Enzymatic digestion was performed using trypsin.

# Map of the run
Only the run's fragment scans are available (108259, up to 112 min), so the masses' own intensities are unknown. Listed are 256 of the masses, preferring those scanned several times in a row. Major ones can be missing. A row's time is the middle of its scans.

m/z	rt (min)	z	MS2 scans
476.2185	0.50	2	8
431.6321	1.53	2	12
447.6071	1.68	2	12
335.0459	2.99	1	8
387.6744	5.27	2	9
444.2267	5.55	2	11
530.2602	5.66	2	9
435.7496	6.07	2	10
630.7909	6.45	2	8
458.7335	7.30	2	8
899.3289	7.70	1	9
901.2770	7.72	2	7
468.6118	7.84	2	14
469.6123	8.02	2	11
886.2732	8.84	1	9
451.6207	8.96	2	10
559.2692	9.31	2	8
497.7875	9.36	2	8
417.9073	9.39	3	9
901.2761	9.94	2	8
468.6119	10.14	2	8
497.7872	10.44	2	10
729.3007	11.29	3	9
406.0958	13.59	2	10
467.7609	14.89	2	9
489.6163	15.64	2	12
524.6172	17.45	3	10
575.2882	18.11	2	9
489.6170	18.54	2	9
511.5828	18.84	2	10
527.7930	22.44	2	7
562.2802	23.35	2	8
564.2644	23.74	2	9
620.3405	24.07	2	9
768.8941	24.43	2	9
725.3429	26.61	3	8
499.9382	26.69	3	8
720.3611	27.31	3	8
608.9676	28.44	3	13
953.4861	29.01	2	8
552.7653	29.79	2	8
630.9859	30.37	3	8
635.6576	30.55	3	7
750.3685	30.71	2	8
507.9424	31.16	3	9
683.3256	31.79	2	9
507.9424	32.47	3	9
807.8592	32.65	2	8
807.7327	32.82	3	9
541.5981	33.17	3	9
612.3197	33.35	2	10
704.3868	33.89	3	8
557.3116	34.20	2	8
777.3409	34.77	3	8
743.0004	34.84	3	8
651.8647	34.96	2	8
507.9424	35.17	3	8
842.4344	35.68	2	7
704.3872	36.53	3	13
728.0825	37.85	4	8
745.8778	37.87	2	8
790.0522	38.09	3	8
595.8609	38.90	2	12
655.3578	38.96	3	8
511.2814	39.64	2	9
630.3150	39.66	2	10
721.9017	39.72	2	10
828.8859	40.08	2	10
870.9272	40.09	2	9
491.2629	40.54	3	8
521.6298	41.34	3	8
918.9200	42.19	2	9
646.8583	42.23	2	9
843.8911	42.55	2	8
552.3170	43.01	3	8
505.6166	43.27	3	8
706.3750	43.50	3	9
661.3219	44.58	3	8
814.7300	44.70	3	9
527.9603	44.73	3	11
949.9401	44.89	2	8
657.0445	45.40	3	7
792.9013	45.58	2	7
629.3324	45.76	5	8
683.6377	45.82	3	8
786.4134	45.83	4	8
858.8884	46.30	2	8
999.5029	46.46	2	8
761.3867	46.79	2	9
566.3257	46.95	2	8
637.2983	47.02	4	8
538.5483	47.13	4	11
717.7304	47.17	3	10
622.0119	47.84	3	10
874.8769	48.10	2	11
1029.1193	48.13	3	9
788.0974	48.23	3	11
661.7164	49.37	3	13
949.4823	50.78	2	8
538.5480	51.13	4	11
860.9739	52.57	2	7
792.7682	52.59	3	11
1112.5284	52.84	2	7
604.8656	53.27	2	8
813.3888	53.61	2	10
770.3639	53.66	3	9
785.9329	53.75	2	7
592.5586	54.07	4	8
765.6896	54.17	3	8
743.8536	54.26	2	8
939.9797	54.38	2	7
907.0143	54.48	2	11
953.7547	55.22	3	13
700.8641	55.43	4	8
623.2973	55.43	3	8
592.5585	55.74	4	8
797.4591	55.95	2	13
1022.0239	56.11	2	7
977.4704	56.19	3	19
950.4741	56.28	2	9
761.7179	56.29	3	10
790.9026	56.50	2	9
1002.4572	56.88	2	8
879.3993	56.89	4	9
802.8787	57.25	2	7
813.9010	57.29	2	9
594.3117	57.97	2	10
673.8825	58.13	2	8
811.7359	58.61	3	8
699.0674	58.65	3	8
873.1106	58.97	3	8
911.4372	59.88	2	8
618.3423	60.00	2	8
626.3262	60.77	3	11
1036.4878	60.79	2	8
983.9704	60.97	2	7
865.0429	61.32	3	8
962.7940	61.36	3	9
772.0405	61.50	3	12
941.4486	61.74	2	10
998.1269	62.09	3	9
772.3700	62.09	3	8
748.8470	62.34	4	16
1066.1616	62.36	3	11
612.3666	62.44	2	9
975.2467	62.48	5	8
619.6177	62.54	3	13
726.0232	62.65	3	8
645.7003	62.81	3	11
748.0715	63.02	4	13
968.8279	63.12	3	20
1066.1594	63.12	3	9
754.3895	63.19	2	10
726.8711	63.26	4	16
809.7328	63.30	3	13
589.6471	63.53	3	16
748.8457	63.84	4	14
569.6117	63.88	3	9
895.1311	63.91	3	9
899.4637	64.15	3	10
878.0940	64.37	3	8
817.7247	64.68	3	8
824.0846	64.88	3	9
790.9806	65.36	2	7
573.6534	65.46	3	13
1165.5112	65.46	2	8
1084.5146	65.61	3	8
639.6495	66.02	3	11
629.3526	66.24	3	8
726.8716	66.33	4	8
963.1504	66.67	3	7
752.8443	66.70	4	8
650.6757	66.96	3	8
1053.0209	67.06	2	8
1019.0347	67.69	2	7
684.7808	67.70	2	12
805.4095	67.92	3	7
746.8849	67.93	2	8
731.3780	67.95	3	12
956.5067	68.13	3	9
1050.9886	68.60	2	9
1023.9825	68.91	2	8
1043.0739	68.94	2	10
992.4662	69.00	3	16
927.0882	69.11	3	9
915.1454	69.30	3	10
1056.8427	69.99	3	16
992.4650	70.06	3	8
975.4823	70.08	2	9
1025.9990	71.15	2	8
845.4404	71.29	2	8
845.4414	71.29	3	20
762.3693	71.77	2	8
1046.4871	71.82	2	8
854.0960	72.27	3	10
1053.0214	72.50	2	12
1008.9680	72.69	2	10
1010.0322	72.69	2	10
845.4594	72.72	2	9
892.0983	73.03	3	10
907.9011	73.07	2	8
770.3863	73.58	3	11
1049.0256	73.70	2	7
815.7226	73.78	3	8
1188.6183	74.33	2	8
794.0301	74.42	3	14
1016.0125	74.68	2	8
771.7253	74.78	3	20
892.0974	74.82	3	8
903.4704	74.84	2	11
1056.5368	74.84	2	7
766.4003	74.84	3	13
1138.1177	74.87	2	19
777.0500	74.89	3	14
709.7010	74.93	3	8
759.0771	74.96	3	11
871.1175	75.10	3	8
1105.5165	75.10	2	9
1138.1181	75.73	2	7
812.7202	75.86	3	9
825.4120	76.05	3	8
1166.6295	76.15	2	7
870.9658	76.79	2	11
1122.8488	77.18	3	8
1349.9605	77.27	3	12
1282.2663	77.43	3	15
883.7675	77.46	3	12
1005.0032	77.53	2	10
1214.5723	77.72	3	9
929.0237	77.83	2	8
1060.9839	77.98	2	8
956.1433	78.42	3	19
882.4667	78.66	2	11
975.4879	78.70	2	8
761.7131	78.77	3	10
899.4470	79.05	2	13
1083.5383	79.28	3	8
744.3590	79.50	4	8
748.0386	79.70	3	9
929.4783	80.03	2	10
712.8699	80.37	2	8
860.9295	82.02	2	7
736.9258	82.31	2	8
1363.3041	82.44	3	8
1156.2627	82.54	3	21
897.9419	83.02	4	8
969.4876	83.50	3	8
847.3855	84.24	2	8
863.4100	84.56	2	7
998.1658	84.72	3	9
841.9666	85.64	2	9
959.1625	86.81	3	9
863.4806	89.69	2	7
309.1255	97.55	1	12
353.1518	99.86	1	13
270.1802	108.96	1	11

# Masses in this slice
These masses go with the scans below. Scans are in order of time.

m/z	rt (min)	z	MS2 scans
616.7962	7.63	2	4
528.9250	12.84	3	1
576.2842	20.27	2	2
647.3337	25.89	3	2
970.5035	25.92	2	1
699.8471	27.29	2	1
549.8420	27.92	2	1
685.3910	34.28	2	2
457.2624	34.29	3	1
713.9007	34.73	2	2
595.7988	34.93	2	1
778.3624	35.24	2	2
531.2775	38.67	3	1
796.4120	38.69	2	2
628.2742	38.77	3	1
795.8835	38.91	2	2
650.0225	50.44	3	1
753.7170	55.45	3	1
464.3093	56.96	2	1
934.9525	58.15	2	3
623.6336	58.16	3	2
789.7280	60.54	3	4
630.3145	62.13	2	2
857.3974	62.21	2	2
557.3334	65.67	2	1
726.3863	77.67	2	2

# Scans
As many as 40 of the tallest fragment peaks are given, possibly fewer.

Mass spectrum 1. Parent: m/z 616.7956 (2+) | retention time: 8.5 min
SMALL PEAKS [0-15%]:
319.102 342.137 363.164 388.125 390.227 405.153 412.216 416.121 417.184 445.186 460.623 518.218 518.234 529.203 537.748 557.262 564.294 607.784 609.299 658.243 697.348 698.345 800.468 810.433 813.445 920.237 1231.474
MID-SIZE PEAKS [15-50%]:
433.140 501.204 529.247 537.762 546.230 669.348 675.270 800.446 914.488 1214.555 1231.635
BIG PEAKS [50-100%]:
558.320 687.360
Peptide candidates:
1. TGC[Carbamidomethyl]NIQPATVAT, 0.60
2. TGC[Carbamidomethyl]NIPQATVAT, 0.05
Peaks accounted for under the best match:
319.102 b3
416.121 b4-NH3
445.186 int GC[Carbamidomethyl]NI
518.234 a5
529.203 b5-NH3
546.230 b5
607.784 parent-H2O++
669.348 y7-H2O
687.360 y7
800.446 y8
914.488 y9

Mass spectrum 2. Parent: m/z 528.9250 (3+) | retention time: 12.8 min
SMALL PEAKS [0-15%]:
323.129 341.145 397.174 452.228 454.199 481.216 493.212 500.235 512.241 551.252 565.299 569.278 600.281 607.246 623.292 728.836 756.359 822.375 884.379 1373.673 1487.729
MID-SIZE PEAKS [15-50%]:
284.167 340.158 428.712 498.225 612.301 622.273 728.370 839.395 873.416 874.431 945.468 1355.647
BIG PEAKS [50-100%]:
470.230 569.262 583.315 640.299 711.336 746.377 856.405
Peptide candidates:
1. PNQGTAAAQYIGEHK, 0.99
Peaks accounted for:
284.167 y2
323.129 b3-NH3
340.158 b3
397.174 b4
428.712 y7-H2O++
470.230 y4
498.225 b5
551.252 b6-H2O
565.299 y5-H2O
569.262 b6
583.315 y5
612.301 a7
640.299 b7
711.336 b8
728.370 y6-H2O
746.377 y6
822.375 b9-NH3
839.395 b9
874.431 y7
945.468 y8
1355.647 y13-H2O
1373.673 y13

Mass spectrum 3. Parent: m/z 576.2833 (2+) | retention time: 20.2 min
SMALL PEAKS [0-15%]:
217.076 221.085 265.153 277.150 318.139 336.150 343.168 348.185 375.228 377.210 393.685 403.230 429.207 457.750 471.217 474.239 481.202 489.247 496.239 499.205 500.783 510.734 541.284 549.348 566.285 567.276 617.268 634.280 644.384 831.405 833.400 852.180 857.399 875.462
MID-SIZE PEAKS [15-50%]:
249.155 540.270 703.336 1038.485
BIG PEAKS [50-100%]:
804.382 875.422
Peptide candidates:
1. IYATYYTTR, 0.99
Peaks accounted for:
249.155 a2
277.150 b2
336.150 int YAT
343.168 y5-H2O++
348.185 b3
377.210 y3
393.685 y6-H2O++
429.207 y7-H2O++
510.734 y8-H2O++
540.270 y4
567.276 parent-H2O++
703.336 y5
804.382 y6
857.399 y7-H2O
875.422 y7
1038.485 y8

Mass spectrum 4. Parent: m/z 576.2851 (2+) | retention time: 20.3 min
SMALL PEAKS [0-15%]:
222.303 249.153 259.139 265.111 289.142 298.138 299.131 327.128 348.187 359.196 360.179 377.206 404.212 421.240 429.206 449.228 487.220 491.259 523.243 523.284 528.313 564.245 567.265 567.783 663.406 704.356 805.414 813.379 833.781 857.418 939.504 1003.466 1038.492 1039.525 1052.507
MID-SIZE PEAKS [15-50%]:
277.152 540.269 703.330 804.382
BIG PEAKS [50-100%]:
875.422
The same precursor as scan 3 and at about the same time. Recurring here: that scan's b2, b3, y3, y4, y5, y6, y7 and y8.
Peptide candidates:
1. IYATYYTTR, 0.99
Peaks accounted for:
249.153 a2
259.139 b2-H2O
277.152 b2
327.128 int YY
348.187 b3
359.196 y3-H2O
360.179 y3-NH3
377.206 y3
421.240 a4
429.206 y7-H2O++
449.228 b4
523.243 y4-NH3
540.269 y4
567.783 parent-NH3++
703.330 y5
804.382 y6
857.418 y7-H2O
875.422 y7
1038.492 y8

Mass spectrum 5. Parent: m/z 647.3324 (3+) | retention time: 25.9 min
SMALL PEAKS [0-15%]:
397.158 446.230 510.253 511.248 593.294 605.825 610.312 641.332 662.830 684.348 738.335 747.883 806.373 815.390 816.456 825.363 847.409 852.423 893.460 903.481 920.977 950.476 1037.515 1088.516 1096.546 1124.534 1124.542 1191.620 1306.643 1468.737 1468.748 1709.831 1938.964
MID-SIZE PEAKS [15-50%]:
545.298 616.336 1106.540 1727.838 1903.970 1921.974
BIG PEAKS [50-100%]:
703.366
Peptide candidates:
1. VIVC[Carbamidomethyl]HLGNGSSISAVQNGK, 0.99
Peaks accounted for:
446.230 y4
510.253 b10-H2O++
545.298 y5
610.312 b12-H2O++
616.336 y6
641.332 parent-H2O+++
662.830 b13++
703.366 y7
747.883 b15++
806.373 y16-NH3++
816.456 y8
893.460 b8
903.481 y9
950.476 b9
1037.515 b10
1096.546 a11
1106.540 b11-H2O
1124.542 b11
1306.643 b13-H2O
1468.748 y15
1709.831 y17-H2O
1727.838 y17

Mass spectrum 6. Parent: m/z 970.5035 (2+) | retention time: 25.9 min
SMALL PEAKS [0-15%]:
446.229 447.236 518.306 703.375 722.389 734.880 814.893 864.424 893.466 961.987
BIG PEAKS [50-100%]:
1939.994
Same neutral mass as scan 5, in a different charge state and at about the same time. Recurring here: that scan's b8, y4 and y7.
Peptide candidates:
1. VIVC[Carbamidomethyl]HLGNGSSISAVQNGK, 0.90
Peaks accounted for:
446.229 y4
703.375 y7
722.389 b6
734.880 y15++
814.893 y16++
864.424 y17++
893.466 b8
961.987 parent-NH3++
1939.994 parent

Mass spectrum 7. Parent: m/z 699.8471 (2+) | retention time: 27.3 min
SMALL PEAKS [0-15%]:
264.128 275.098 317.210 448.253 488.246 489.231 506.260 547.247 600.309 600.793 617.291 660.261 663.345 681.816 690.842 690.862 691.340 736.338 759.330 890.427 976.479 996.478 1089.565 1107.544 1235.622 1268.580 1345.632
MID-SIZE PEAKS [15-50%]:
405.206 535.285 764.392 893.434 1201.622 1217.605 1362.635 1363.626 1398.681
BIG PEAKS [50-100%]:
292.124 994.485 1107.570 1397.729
Peptide candidates:
1. YQLTETQSMVAK, 0.99
Peaks accounted for:
264.128 a2
275.098 b2-NH3
292.124 b2
317.210 y3
405.206 b3
448.253 y4
488.246 b4-H2O
489.231 b4-NH3
506.260 b4
535.285 y5
617.291 b5-H2O
663.345 y6
690.842 parent-H2O++
691.340 parent-NH3++
736.338 b6
764.392 y7
893.434 y8
976.479 y9-H2O
994.485 y9
1089.565 y10-H2O
1107.570 y10
1217.605 y11-H2O
1235.622 y11
1398.681 parent

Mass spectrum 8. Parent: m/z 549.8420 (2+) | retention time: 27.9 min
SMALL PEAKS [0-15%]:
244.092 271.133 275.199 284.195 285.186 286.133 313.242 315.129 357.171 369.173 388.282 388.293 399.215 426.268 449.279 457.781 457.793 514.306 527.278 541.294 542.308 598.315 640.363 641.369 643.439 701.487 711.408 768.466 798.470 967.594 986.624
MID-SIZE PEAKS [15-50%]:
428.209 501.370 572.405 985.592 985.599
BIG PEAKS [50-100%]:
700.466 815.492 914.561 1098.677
Peptide candidates:
1. IAVDGAALLKK, 0.99
Peaks accounted for:
244.092 int DGA
284.195 b3
315.129 int DGAA
388.293 y3
457.781 y9++
501.370 y4
527.278 b6
572.405 y5
598.315 b7
643.439 y6
700.466 y7
798.470 y8-NH3
815.492 y8
914.561 y9
967.594 y10-H2O
985.599 y10
1098.677 parent

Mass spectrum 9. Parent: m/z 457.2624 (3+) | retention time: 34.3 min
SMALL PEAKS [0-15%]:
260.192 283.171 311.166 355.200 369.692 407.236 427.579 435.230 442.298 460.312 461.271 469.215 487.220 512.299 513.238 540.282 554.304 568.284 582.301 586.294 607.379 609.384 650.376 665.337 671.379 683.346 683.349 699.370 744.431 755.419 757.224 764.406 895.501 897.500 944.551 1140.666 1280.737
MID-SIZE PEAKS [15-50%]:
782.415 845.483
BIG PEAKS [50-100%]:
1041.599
Peptide candidates:
1. AGTVPVTHFTVIK, 0.99
Peaks accounted for:
260.192 y2
311.166 b4-H2O
435.230 int PVTH
442.298 y4-H2O
460.312 y4
461.271 int FTVI
512.299 y9-H2O++
582.301 int PVTHF
607.379 y5
683.349 int PVTHFT
744.431 y6
845.483 y7
944.551 y8
1041.599 y9
1140.666 y10
1280.737 y12-H2O

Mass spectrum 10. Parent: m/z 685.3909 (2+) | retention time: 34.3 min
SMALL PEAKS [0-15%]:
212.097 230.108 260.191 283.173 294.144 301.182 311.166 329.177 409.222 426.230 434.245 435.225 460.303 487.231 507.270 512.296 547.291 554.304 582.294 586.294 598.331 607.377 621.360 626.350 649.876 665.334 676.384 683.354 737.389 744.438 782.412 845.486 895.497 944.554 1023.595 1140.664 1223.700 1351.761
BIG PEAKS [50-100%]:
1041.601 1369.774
The same neutral mass as scan 9, at another charge and at about the same time. Shared peaks include scan 9's y2, y4, y5, y6, y7, y8, y9 and y10.
Peptide candidates:
1. AGTVPVTHFTVIK, 0.99
Peaks accounted for:
260.191 y2
311.166 b4-H2O
329.177 b4
426.230 b5
460.303 y4
487.231 int THFT
512.296 y9-H2O++
607.377 y5
621.360 y11++
626.350 b7
649.876 y12++
676.384 parent-H2O++
744.438 y6
845.486 y7
944.554 y8
1023.595 y9-H2O
1041.601 y9
1140.664 y10
1223.700 b12
1369.774 parent

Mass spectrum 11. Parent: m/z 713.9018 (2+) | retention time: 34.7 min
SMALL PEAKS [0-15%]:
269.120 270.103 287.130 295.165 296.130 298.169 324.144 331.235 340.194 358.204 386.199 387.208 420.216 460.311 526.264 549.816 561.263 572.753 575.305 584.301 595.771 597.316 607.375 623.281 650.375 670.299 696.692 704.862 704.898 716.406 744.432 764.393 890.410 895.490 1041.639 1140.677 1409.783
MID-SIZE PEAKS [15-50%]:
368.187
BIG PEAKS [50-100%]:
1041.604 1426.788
Compared with scan 10, the neutral mass is about 57.02 Da heavier. The peaks in common include scan 10's y4, y5, y6, y9 and y10. Moved by the same mass: that scan's b4 to 386.199.
Peptide candidates:
1. [Carbamidomethyl]-AGTVPVTHFTVIK, 0.65
Peaks accounted for:
269.120 b3-H2O
287.130 b3
358.204 a4
368.187 b4-H2O
386.199 b4
460.311 y4
575.305 b11-H2O++
584.301 b11++
607.375 y5
704.898 parent-H2O++
744.432 y6
1041.604 y9
1140.677 y10
1426.788 parent

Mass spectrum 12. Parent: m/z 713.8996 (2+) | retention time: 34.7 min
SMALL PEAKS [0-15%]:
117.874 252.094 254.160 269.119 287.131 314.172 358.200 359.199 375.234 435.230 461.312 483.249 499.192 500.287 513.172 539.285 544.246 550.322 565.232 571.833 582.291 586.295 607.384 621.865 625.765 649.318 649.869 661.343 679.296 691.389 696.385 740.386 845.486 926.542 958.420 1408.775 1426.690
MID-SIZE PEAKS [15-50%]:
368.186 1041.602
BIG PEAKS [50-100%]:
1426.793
Against scan 10, the neutral mass is about 57.02 Da heavier. The peaks in common include scan 10's y5, y7, y9 and y12++. Moved by the same mass: that scan's b5 to 483.249.
Peptide candidates:
1. [Carbamidomethyl]-AGTVPVTHFTVIK, 0.65
Peaks accounted for:
269.119 b3-H2O
287.131 b3
368.186 b4-H2O
435.230 int PVTH
483.249 b5
607.384 y5
649.869 y12++
845.486 y7
926.542 y8-H2O
1041.602 y9
1426.793 parent

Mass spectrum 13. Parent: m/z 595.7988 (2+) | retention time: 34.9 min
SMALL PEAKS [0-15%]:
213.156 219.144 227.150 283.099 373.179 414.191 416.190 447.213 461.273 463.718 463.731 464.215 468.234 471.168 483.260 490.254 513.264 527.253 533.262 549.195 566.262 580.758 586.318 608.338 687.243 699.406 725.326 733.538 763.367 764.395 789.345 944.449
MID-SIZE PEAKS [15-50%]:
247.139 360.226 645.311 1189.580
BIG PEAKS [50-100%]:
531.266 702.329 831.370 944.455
Peptide candidates:
1. FVLEGNPVC[Carbamidomethyl]R, 0.99
Peaks accounted for:
360.226 b3
416.190 y7++
464.215 y8-NH3++
513.264 y9-H2O++
531.266 y4
645.311 y5
702.329 y6
831.370 y7
944.455 y8

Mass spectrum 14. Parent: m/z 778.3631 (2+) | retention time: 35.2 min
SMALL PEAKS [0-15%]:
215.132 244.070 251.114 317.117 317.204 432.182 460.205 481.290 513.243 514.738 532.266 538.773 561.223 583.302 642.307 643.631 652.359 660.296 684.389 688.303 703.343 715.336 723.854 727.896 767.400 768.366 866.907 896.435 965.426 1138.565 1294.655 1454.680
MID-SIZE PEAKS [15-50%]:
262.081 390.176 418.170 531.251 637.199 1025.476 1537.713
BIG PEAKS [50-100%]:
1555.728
Peptide candidates:
1. TC[Carbamidomethyl]GVIEEDTAYGIK, 0.99
Peaks accounted for:
262.081 b2
418.170 b4
513.243 y9++
531.251 b5
652.359 y6
660.296 b6
767.400 y7
896.435 y8
1025.476 y9
1138.565 y10
1294.655 y12
1454.680 y13
1555.728 parent

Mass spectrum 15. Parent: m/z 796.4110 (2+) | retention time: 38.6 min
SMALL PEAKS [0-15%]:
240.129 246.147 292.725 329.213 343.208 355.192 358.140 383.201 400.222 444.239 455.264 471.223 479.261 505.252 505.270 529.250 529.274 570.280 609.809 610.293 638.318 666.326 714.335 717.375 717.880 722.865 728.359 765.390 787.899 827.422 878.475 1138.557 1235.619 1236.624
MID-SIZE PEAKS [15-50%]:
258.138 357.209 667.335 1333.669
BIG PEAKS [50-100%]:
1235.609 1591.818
Peptide candidates:
1. SAVVPEMLVHEGPAR, 0.99
Peaks accounted for:
240.129 b3-H2O
258.138 b3
329.213 a4
343.208 y3
357.209 b4
383.201 y7++
400.222 y4
505.270 y9++
529.274 y5
609.809 y11-NH3++
666.326 y6
714.335 b7
717.375 y13++
765.390 y7
787.899 parent-NH3++
827.422 b8
878.475 y8
1138.557 y10
1235.619 y11
1236.624 y11 iso1
1591.818 parent

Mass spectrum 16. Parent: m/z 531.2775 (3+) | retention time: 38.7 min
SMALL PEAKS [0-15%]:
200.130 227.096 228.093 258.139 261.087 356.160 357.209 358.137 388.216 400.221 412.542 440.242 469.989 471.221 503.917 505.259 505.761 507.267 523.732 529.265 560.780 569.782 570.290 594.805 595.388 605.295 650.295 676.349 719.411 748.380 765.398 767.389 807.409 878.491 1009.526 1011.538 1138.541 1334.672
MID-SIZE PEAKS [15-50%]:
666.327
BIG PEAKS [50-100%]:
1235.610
The same neutral mass as scan 15, at another charge and at about the same time. The peaks in common include scan 15's y4, y5, y6, y7, y8, y9++, y10 and y11.
Peptide candidates:
1. SAVVPEMLVHEGPAR, 0.99
Peaks accounted for:
258.139 b3
261.087 int EM
357.209 b4
358.137 int PEM
400.221 y4
471.221 int PEML
505.259 y9++
529.265 y5
560.780 y10-H2O++
569.782 y10++
570.290 int PEMLV
666.327 y6
748.380 y7-NH3
765.398 y7
878.491 y8
1009.526 y9
1138.541 y10
1235.610 y11
1334.672 y12

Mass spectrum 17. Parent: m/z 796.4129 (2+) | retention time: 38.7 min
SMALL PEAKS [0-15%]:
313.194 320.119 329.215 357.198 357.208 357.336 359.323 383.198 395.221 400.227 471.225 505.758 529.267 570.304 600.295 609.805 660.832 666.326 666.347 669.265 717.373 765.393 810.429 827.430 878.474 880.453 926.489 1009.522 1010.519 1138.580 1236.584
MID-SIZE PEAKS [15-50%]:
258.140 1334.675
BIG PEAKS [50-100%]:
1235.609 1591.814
Same neutral mass as scan 16, in a different charge state and at about the same time. Shared peaks include scan 16's y4, y5, y6, y7, y8, y9, y11 and y12.
Peptide candidates:
1. SAVVPEMLVHEGPAR, 0.99
Peaks accounted for:
258.140 b3
329.215 a4
357.208 b4
383.198 y7++
400.227 y4
471.225 int PEML
529.267 y5
666.326 y6
717.373 y13++
765.393 y7
827.430 b8
878.474 y8
926.489 b9
1009.522 y9
1235.609 y11
1334.675 y12
1591.814 parent

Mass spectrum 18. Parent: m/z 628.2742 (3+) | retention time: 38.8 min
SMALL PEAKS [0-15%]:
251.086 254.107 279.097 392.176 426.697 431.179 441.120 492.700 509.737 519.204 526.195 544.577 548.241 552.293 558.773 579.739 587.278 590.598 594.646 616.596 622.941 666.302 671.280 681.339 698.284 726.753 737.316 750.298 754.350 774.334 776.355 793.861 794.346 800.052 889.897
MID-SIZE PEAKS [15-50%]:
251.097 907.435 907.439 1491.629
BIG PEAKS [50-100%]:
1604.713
Peptide candidates:
1. DYLC[Carbamidomethyl]DHATPEEELYK, 0.90
Peaks accounted for:
251.097 a2
279.097 b2
392.176 b3
552.293 y4
666.302 y11++
681.339 y5
737.316 y12-H2O++
793.861 y13-H2O++
794.346 y13-NH3++
907.439 y7
1491.629 y12
1604.713 y13

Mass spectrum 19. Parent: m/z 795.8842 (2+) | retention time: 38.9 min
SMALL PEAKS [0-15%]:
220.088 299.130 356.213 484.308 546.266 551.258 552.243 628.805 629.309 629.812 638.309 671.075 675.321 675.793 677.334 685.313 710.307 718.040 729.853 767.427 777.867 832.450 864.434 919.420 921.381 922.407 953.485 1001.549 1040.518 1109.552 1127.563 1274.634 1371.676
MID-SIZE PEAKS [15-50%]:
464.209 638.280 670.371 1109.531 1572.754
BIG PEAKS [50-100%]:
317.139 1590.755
Peptide candidates:
1. ELIKGEPDASSFPSGG, 0.99
Peaks accounted for:
220.088 y3
299.130 y4-H2O
317.139 y4
356.213 b3
464.209 y5
484.308 b4
628.805 b12-H2O++
629.309 b12-NH3++
629.812 b12-NH3++ iso1
638.280 y7
670.371 b6
677.334 b13-H2O++
729.853 b14++
767.427 b7
864.434 b8-H2O
921.381 y10
953.485 b9
1040.518 b10
1109.552 b11-H2O
1127.563 b11
1274.634 b12
1371.676 b13
1590.755 parent

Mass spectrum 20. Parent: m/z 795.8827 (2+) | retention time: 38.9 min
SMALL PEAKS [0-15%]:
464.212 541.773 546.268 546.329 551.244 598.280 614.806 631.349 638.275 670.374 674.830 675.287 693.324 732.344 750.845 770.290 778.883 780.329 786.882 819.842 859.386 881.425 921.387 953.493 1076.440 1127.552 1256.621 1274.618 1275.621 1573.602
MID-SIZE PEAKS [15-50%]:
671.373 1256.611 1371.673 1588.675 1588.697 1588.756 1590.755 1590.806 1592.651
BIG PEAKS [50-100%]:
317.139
The same precursor as scan 19 and at about the same time. Recurring here: scan 19's b9, b11, b12, b13, y4, y5, y7 and y10.
Peptide candidates:
1. ELIKGEPDASSFPSGG, 0.90
Peaks accounted for:
317.139 y4
464.212 y5
551.244 y6
638.275 y7
670.374 b6
786.882 parent-H2O++
921.387 y10
953.493 b9
1127.552 b11
1256.611 b12-H2O
1274.618 b12
1371.673 b13
1590.755 parent

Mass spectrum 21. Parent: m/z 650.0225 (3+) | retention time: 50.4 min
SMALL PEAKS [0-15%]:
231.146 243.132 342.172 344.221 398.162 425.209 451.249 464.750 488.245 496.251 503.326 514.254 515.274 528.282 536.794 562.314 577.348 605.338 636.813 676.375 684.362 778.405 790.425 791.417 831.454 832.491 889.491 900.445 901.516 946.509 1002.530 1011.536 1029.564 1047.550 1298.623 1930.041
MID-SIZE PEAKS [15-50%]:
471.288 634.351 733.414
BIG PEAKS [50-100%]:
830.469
Peptide candidates:
1. KMVFVAGGVGTAPVYPQVK, 0.99
Peaks accounted for:
451.249 y8++
464.750 b10-H2O++
471.288 y4
488.245 int VYPQ
515.274 b11-H2O++
577.348 a5
605.338 b5
634.351 y5
676.375 b6
684.362 int PVYPQV
733.414 b7
790.425 b8
830.469 y7
889.491 b9
901.516 y8
946.509 b10
1029.564 b11-H2O
1047.550 b11

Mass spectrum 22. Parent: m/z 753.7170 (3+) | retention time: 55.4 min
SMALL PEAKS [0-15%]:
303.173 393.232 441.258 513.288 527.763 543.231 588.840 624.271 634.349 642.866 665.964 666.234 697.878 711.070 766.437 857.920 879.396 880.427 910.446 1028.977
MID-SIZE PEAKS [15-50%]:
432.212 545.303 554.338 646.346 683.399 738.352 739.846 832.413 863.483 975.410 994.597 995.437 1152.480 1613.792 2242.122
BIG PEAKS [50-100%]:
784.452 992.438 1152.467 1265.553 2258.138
Peptide candidates:
1. KAIEAGLTPILC[Carbamidomethyl]C[Carbamidomethyl]GETLEQR, 0.99
Peaks accounted for:
303.173 y2
432.212 y3
441.258 b9++
545.303 y4
554.338 b11++
624.271 y10-H2O++
634.349 b12++
646.346 y5
683.399 b7
738.352 y12++
766.437 b8-H2O
784.452 b8
832.413 y7
857.920 b16++
863.483 b9-H2O
975.410 y8-NH3
992.438 y8
994.597 b10
1152.480 y9
1265.553 y10
1613.792 b15

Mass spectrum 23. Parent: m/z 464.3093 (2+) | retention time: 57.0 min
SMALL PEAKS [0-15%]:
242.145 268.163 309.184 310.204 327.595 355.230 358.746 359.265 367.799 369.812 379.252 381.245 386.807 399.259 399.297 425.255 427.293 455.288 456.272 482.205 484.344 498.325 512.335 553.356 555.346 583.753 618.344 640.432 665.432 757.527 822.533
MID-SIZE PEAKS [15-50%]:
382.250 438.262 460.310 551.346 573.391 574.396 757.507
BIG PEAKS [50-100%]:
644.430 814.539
Peptide candidates:
1. LGLALTLVK, 0.99
Peaks accounted for:
355.230 b4
359.265 y3
399.259 y8-NH3++
460.310 y4
551.346 b6-H2O
573.391 y5
644.430 y6
757.527 y7
814.539 y8

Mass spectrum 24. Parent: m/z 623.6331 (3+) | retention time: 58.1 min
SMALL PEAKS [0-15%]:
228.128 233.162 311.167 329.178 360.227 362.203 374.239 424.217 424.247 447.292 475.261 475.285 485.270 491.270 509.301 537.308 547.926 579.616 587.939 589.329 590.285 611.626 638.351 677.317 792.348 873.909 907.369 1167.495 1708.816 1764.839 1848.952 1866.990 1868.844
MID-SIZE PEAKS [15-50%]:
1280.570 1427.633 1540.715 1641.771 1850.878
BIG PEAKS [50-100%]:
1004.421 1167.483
Peptide candidates:
1. NLTLFLYPDDSDDKGR, 0.99
Peaks accounted for:
311.167 b3-H2O
329.178 b3
362.203 int TLF
374.239 int LFL
424.217 int FLY
424.247 b4-H2O
475.261 y4
475.285 int LTLF
547.926 y14+++
589.329 b5
590.285 y5
677.317 y6
792.348 y7
907.369 y8
1004.421 y9
1167.495 y10
1280.570 y11
1427.633 y12
1540.715 y13
1641.771 y14

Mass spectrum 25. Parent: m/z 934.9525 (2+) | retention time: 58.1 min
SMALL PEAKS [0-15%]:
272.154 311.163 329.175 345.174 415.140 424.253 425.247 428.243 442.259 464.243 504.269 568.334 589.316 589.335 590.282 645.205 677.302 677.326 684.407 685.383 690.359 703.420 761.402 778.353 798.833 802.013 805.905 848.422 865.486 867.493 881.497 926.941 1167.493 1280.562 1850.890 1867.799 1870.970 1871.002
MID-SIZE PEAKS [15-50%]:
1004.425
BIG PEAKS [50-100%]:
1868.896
The same neutral mass as scan 24, at another charge and at about the same time. Recurring here: that scan's b5, y5, y6, y9, y10 and y11.
Peptide candidates:
1. NLTLFLYPDDSDDKGR, 0.90
Peaks accounted for:
424.253 b4-H2O
425.247 b4-NH3
442.259 b4
589.335 b5
590.282 y5
677.326 y6
684.407 b6-H2O
685.383 b6-NH3
865.486 b7
1004.425 y9
1167.493 y10
1280.562 y11
1868.896 parent

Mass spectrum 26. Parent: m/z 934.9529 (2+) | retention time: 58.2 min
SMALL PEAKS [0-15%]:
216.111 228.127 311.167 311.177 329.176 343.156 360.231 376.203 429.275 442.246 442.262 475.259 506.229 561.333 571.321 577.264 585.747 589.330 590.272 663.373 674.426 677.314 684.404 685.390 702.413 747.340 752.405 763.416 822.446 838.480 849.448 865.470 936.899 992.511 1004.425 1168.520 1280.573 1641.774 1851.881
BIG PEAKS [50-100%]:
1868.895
Same precursor as scan 25 and at about the same time. Shared peaks include scan 25's b4, b5, b7, y6, y9 and y11.
Peptide candidates:
1. NLTLFLYPDDSDDKGR, 0.99
Peaks accounted for:
311.167 b3-H2O
329.176 b3
360.231 y3
442.262 b4
475.259 y4
561.333 a5
571.321 b5-H2O
589.330 b5
677.314 y6
684.404 b6-H2O
685.390 b6-NH3
702.413 b6
865.470 b7
1004.425 y9
1280.573 y11
1641.774 y14
1868.895 parent

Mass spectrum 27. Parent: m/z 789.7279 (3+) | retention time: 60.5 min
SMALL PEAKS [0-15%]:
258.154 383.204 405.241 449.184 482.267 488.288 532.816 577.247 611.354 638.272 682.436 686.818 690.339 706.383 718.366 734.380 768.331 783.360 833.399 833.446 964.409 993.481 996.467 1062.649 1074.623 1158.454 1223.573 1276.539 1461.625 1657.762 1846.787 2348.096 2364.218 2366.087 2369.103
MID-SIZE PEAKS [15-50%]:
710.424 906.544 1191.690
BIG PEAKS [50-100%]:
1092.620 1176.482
Peptide candidates:
1. RGIAVNVPVWVPDNC[Carbamidomethyl]IQC[Carbamidomethyl]NR, 0.90
Peaks accounted for:
383.204 int PVW
449.184 y3
577.247 y4
611.354 b6
638.272 y10++
690.339 y5
710.424 b7
906.544 b9
964.409 y7
1074.623 b10-H2O
1092.620 b10
1158.454 y9-H2O
1176.482 y9
1191.690 b11
1461.625 y11
1657.762 y13
Further peaks fit a co-eluting peptide: RLDTTFVC[Carbamidomethyl]FTEYDDTIQNK, charge 3, m/z 789.36; its peaks: y6 718.366, b6 734.380, y7 833.399, b7 833.446, b8 993.481

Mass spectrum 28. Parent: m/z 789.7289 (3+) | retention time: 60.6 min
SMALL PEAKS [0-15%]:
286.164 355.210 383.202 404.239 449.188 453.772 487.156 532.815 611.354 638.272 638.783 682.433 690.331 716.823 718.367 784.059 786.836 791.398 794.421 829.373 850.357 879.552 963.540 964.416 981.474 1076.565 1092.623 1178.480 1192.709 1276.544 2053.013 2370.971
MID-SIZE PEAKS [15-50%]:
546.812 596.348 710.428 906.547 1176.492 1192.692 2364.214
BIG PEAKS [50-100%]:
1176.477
The same precursor as scan 27 and at about the same time. Shared peaks include scan 27's b7, b9, b10, y3, y5, y7, y9 and y10++.
Peptide candidates:
1. RGIAVNVPVWVPDNC[Carbamidomethyl]IQC[Carbamidomethyl]NR, 0.99
Peaks accounted for:
383.202 int PVW
404.239 b8++
449.188 y3
453.772 b9++
487.156 int PDNC[Carbamidomethyl]
546.812 b10++
596.348 b11++
611.354 b6
638.272 y10++
682.433 a7
690.331 y5
710.428 b7
784.059 parent-NH3+++
829.373 y13++
850.357 y6
906.547 b9
964.416 y7
1092.623 b10
1176.492 y9

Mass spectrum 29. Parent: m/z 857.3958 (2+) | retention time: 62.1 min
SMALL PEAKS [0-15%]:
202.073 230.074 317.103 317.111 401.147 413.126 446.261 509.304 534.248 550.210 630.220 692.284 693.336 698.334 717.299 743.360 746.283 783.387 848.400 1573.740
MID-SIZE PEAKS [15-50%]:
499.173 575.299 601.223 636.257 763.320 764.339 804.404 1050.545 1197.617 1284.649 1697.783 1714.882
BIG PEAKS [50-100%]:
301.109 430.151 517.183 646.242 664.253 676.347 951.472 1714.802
Peptide candidates:
1. NDAESFVFQTEDALK, 0.99
Peaks accounted for:
230.074 b2
301.109 b3
413.126 b4-NH3
430.151 b4
446.261 y4
499.173 b5-H2O
517.183 b5
575.299 y5
636.257 a6
646.242 b6-H2O
664.253 b6
676.347 y6
698.334 y12-H2O++
746.283 b7-NH3
763.320 b7
804.404 y7
848.400 parent-H2O++
951.472 y8
1050.545 y9
1197.617 y10
1284.649 y11

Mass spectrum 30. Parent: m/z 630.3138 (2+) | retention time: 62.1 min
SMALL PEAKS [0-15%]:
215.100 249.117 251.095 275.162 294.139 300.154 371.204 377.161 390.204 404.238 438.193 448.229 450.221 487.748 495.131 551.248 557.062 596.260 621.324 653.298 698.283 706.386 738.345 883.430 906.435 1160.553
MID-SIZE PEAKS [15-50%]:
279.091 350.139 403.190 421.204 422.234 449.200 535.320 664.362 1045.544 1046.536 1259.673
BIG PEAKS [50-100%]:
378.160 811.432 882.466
Peptide candidates:
1. VDYAFELFQK, 0.99
Peaks accounted for:
215.100 b2
378.160 b3
421.204 a4
422.234 y3
449.200 b4
535.320 y4
596.260 b5
621.324 parent-H2O++
664.362 y5
811.432 y6
882.466 y7
1045.544 y8
1160.553 y9

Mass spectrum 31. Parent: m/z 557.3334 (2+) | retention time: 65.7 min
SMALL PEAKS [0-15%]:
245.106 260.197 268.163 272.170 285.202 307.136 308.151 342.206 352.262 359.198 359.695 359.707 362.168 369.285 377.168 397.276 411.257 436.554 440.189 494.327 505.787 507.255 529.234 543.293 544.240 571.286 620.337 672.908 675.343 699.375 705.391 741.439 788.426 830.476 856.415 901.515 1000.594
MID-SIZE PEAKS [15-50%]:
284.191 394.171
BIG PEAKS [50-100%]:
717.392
Peptide candidates:
1. LGLIPLISC[Carbamidomethyl]K, 0.99
Peaks accounted for:
284.191 b3
307.136 y2
359.198 y6++
369.285 a4
394.171 y3
397.276 b4
411.257 int PLIS
494.327 b5
507.255 y4
571.286 int PLISC[Carbamidomethyl]
620.337 y5
699.375 y6-H2O
717.392 y6
830.476 y7

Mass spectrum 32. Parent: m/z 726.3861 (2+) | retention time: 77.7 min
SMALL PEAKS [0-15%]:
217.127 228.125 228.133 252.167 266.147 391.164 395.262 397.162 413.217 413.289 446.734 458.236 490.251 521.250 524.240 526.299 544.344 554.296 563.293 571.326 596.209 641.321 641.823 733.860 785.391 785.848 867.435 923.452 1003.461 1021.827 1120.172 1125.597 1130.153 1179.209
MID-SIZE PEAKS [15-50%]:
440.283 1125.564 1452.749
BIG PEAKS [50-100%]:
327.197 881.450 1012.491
Peptide candidates:
1. INVIMPFLYEGR, 0.90
Peaks accounted for:
228.133 b2
327.197 b3
440.283 b4
524.240 y4
554.296 b5-NH3
563.293 y9++
571.326 b5
881.450 y7
1012.491 y8
1125.564 y9

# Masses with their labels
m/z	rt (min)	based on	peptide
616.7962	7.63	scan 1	TGC[Carbamidomethyl]NIQPATVAT (uncertain)
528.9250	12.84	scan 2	PNQGTAAAQYIGEHK
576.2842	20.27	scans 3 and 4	IYATYYTTR
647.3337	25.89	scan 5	VIVC[Carbamidomethyl]HLGNGSSISAVQNGK
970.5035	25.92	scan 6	VIVC[Carbamidomethyl]HLGNGSSISAVQNGK
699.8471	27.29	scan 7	YQLTETQSMVAK
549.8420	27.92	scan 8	IAVDGAALLKK
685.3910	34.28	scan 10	AGTVPVTHFTVIK
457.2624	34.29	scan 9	AGTVPVTHFTVIK
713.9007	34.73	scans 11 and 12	[Carbamidomethyl]-AGTVPVTHFTVIK (uncertain)
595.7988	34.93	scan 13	FVLEGNPVC[Carbamidomethyl]R
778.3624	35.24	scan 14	TC[Carbamidomethyl]GVIEEDTAYGIK
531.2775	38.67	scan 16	SAVVPEMLVHEGPAR
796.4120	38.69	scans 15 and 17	SAVVPEMLVHEGPAR
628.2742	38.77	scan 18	DYLC[Carbamidomethyl]DHATPEEELYK
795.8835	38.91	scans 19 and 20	ELIKGEPDASSFPSGG
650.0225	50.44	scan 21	KMVFVAGGVGTAPVYPQVK
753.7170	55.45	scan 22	KAIEAGLTPILC[Carbamidomethyl]C[Carbamidomethyl]GETLEQR
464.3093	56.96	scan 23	LGLALTLVK
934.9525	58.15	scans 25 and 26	NLTLFLYPDDSDDKGR
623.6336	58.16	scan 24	NLTLFLYPDDSDDKGR
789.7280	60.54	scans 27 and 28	RGIAVNVPVWVPDNC[Carbamidomethyl]IQC[Carbamidomethyl]NR
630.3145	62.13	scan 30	VDYAFELFQK
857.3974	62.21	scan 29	NDAESFVFQTEDALK
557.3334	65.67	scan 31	LGLIPLISC[Carbamidomethyl]K
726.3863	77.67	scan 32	INVIMPFLYEGR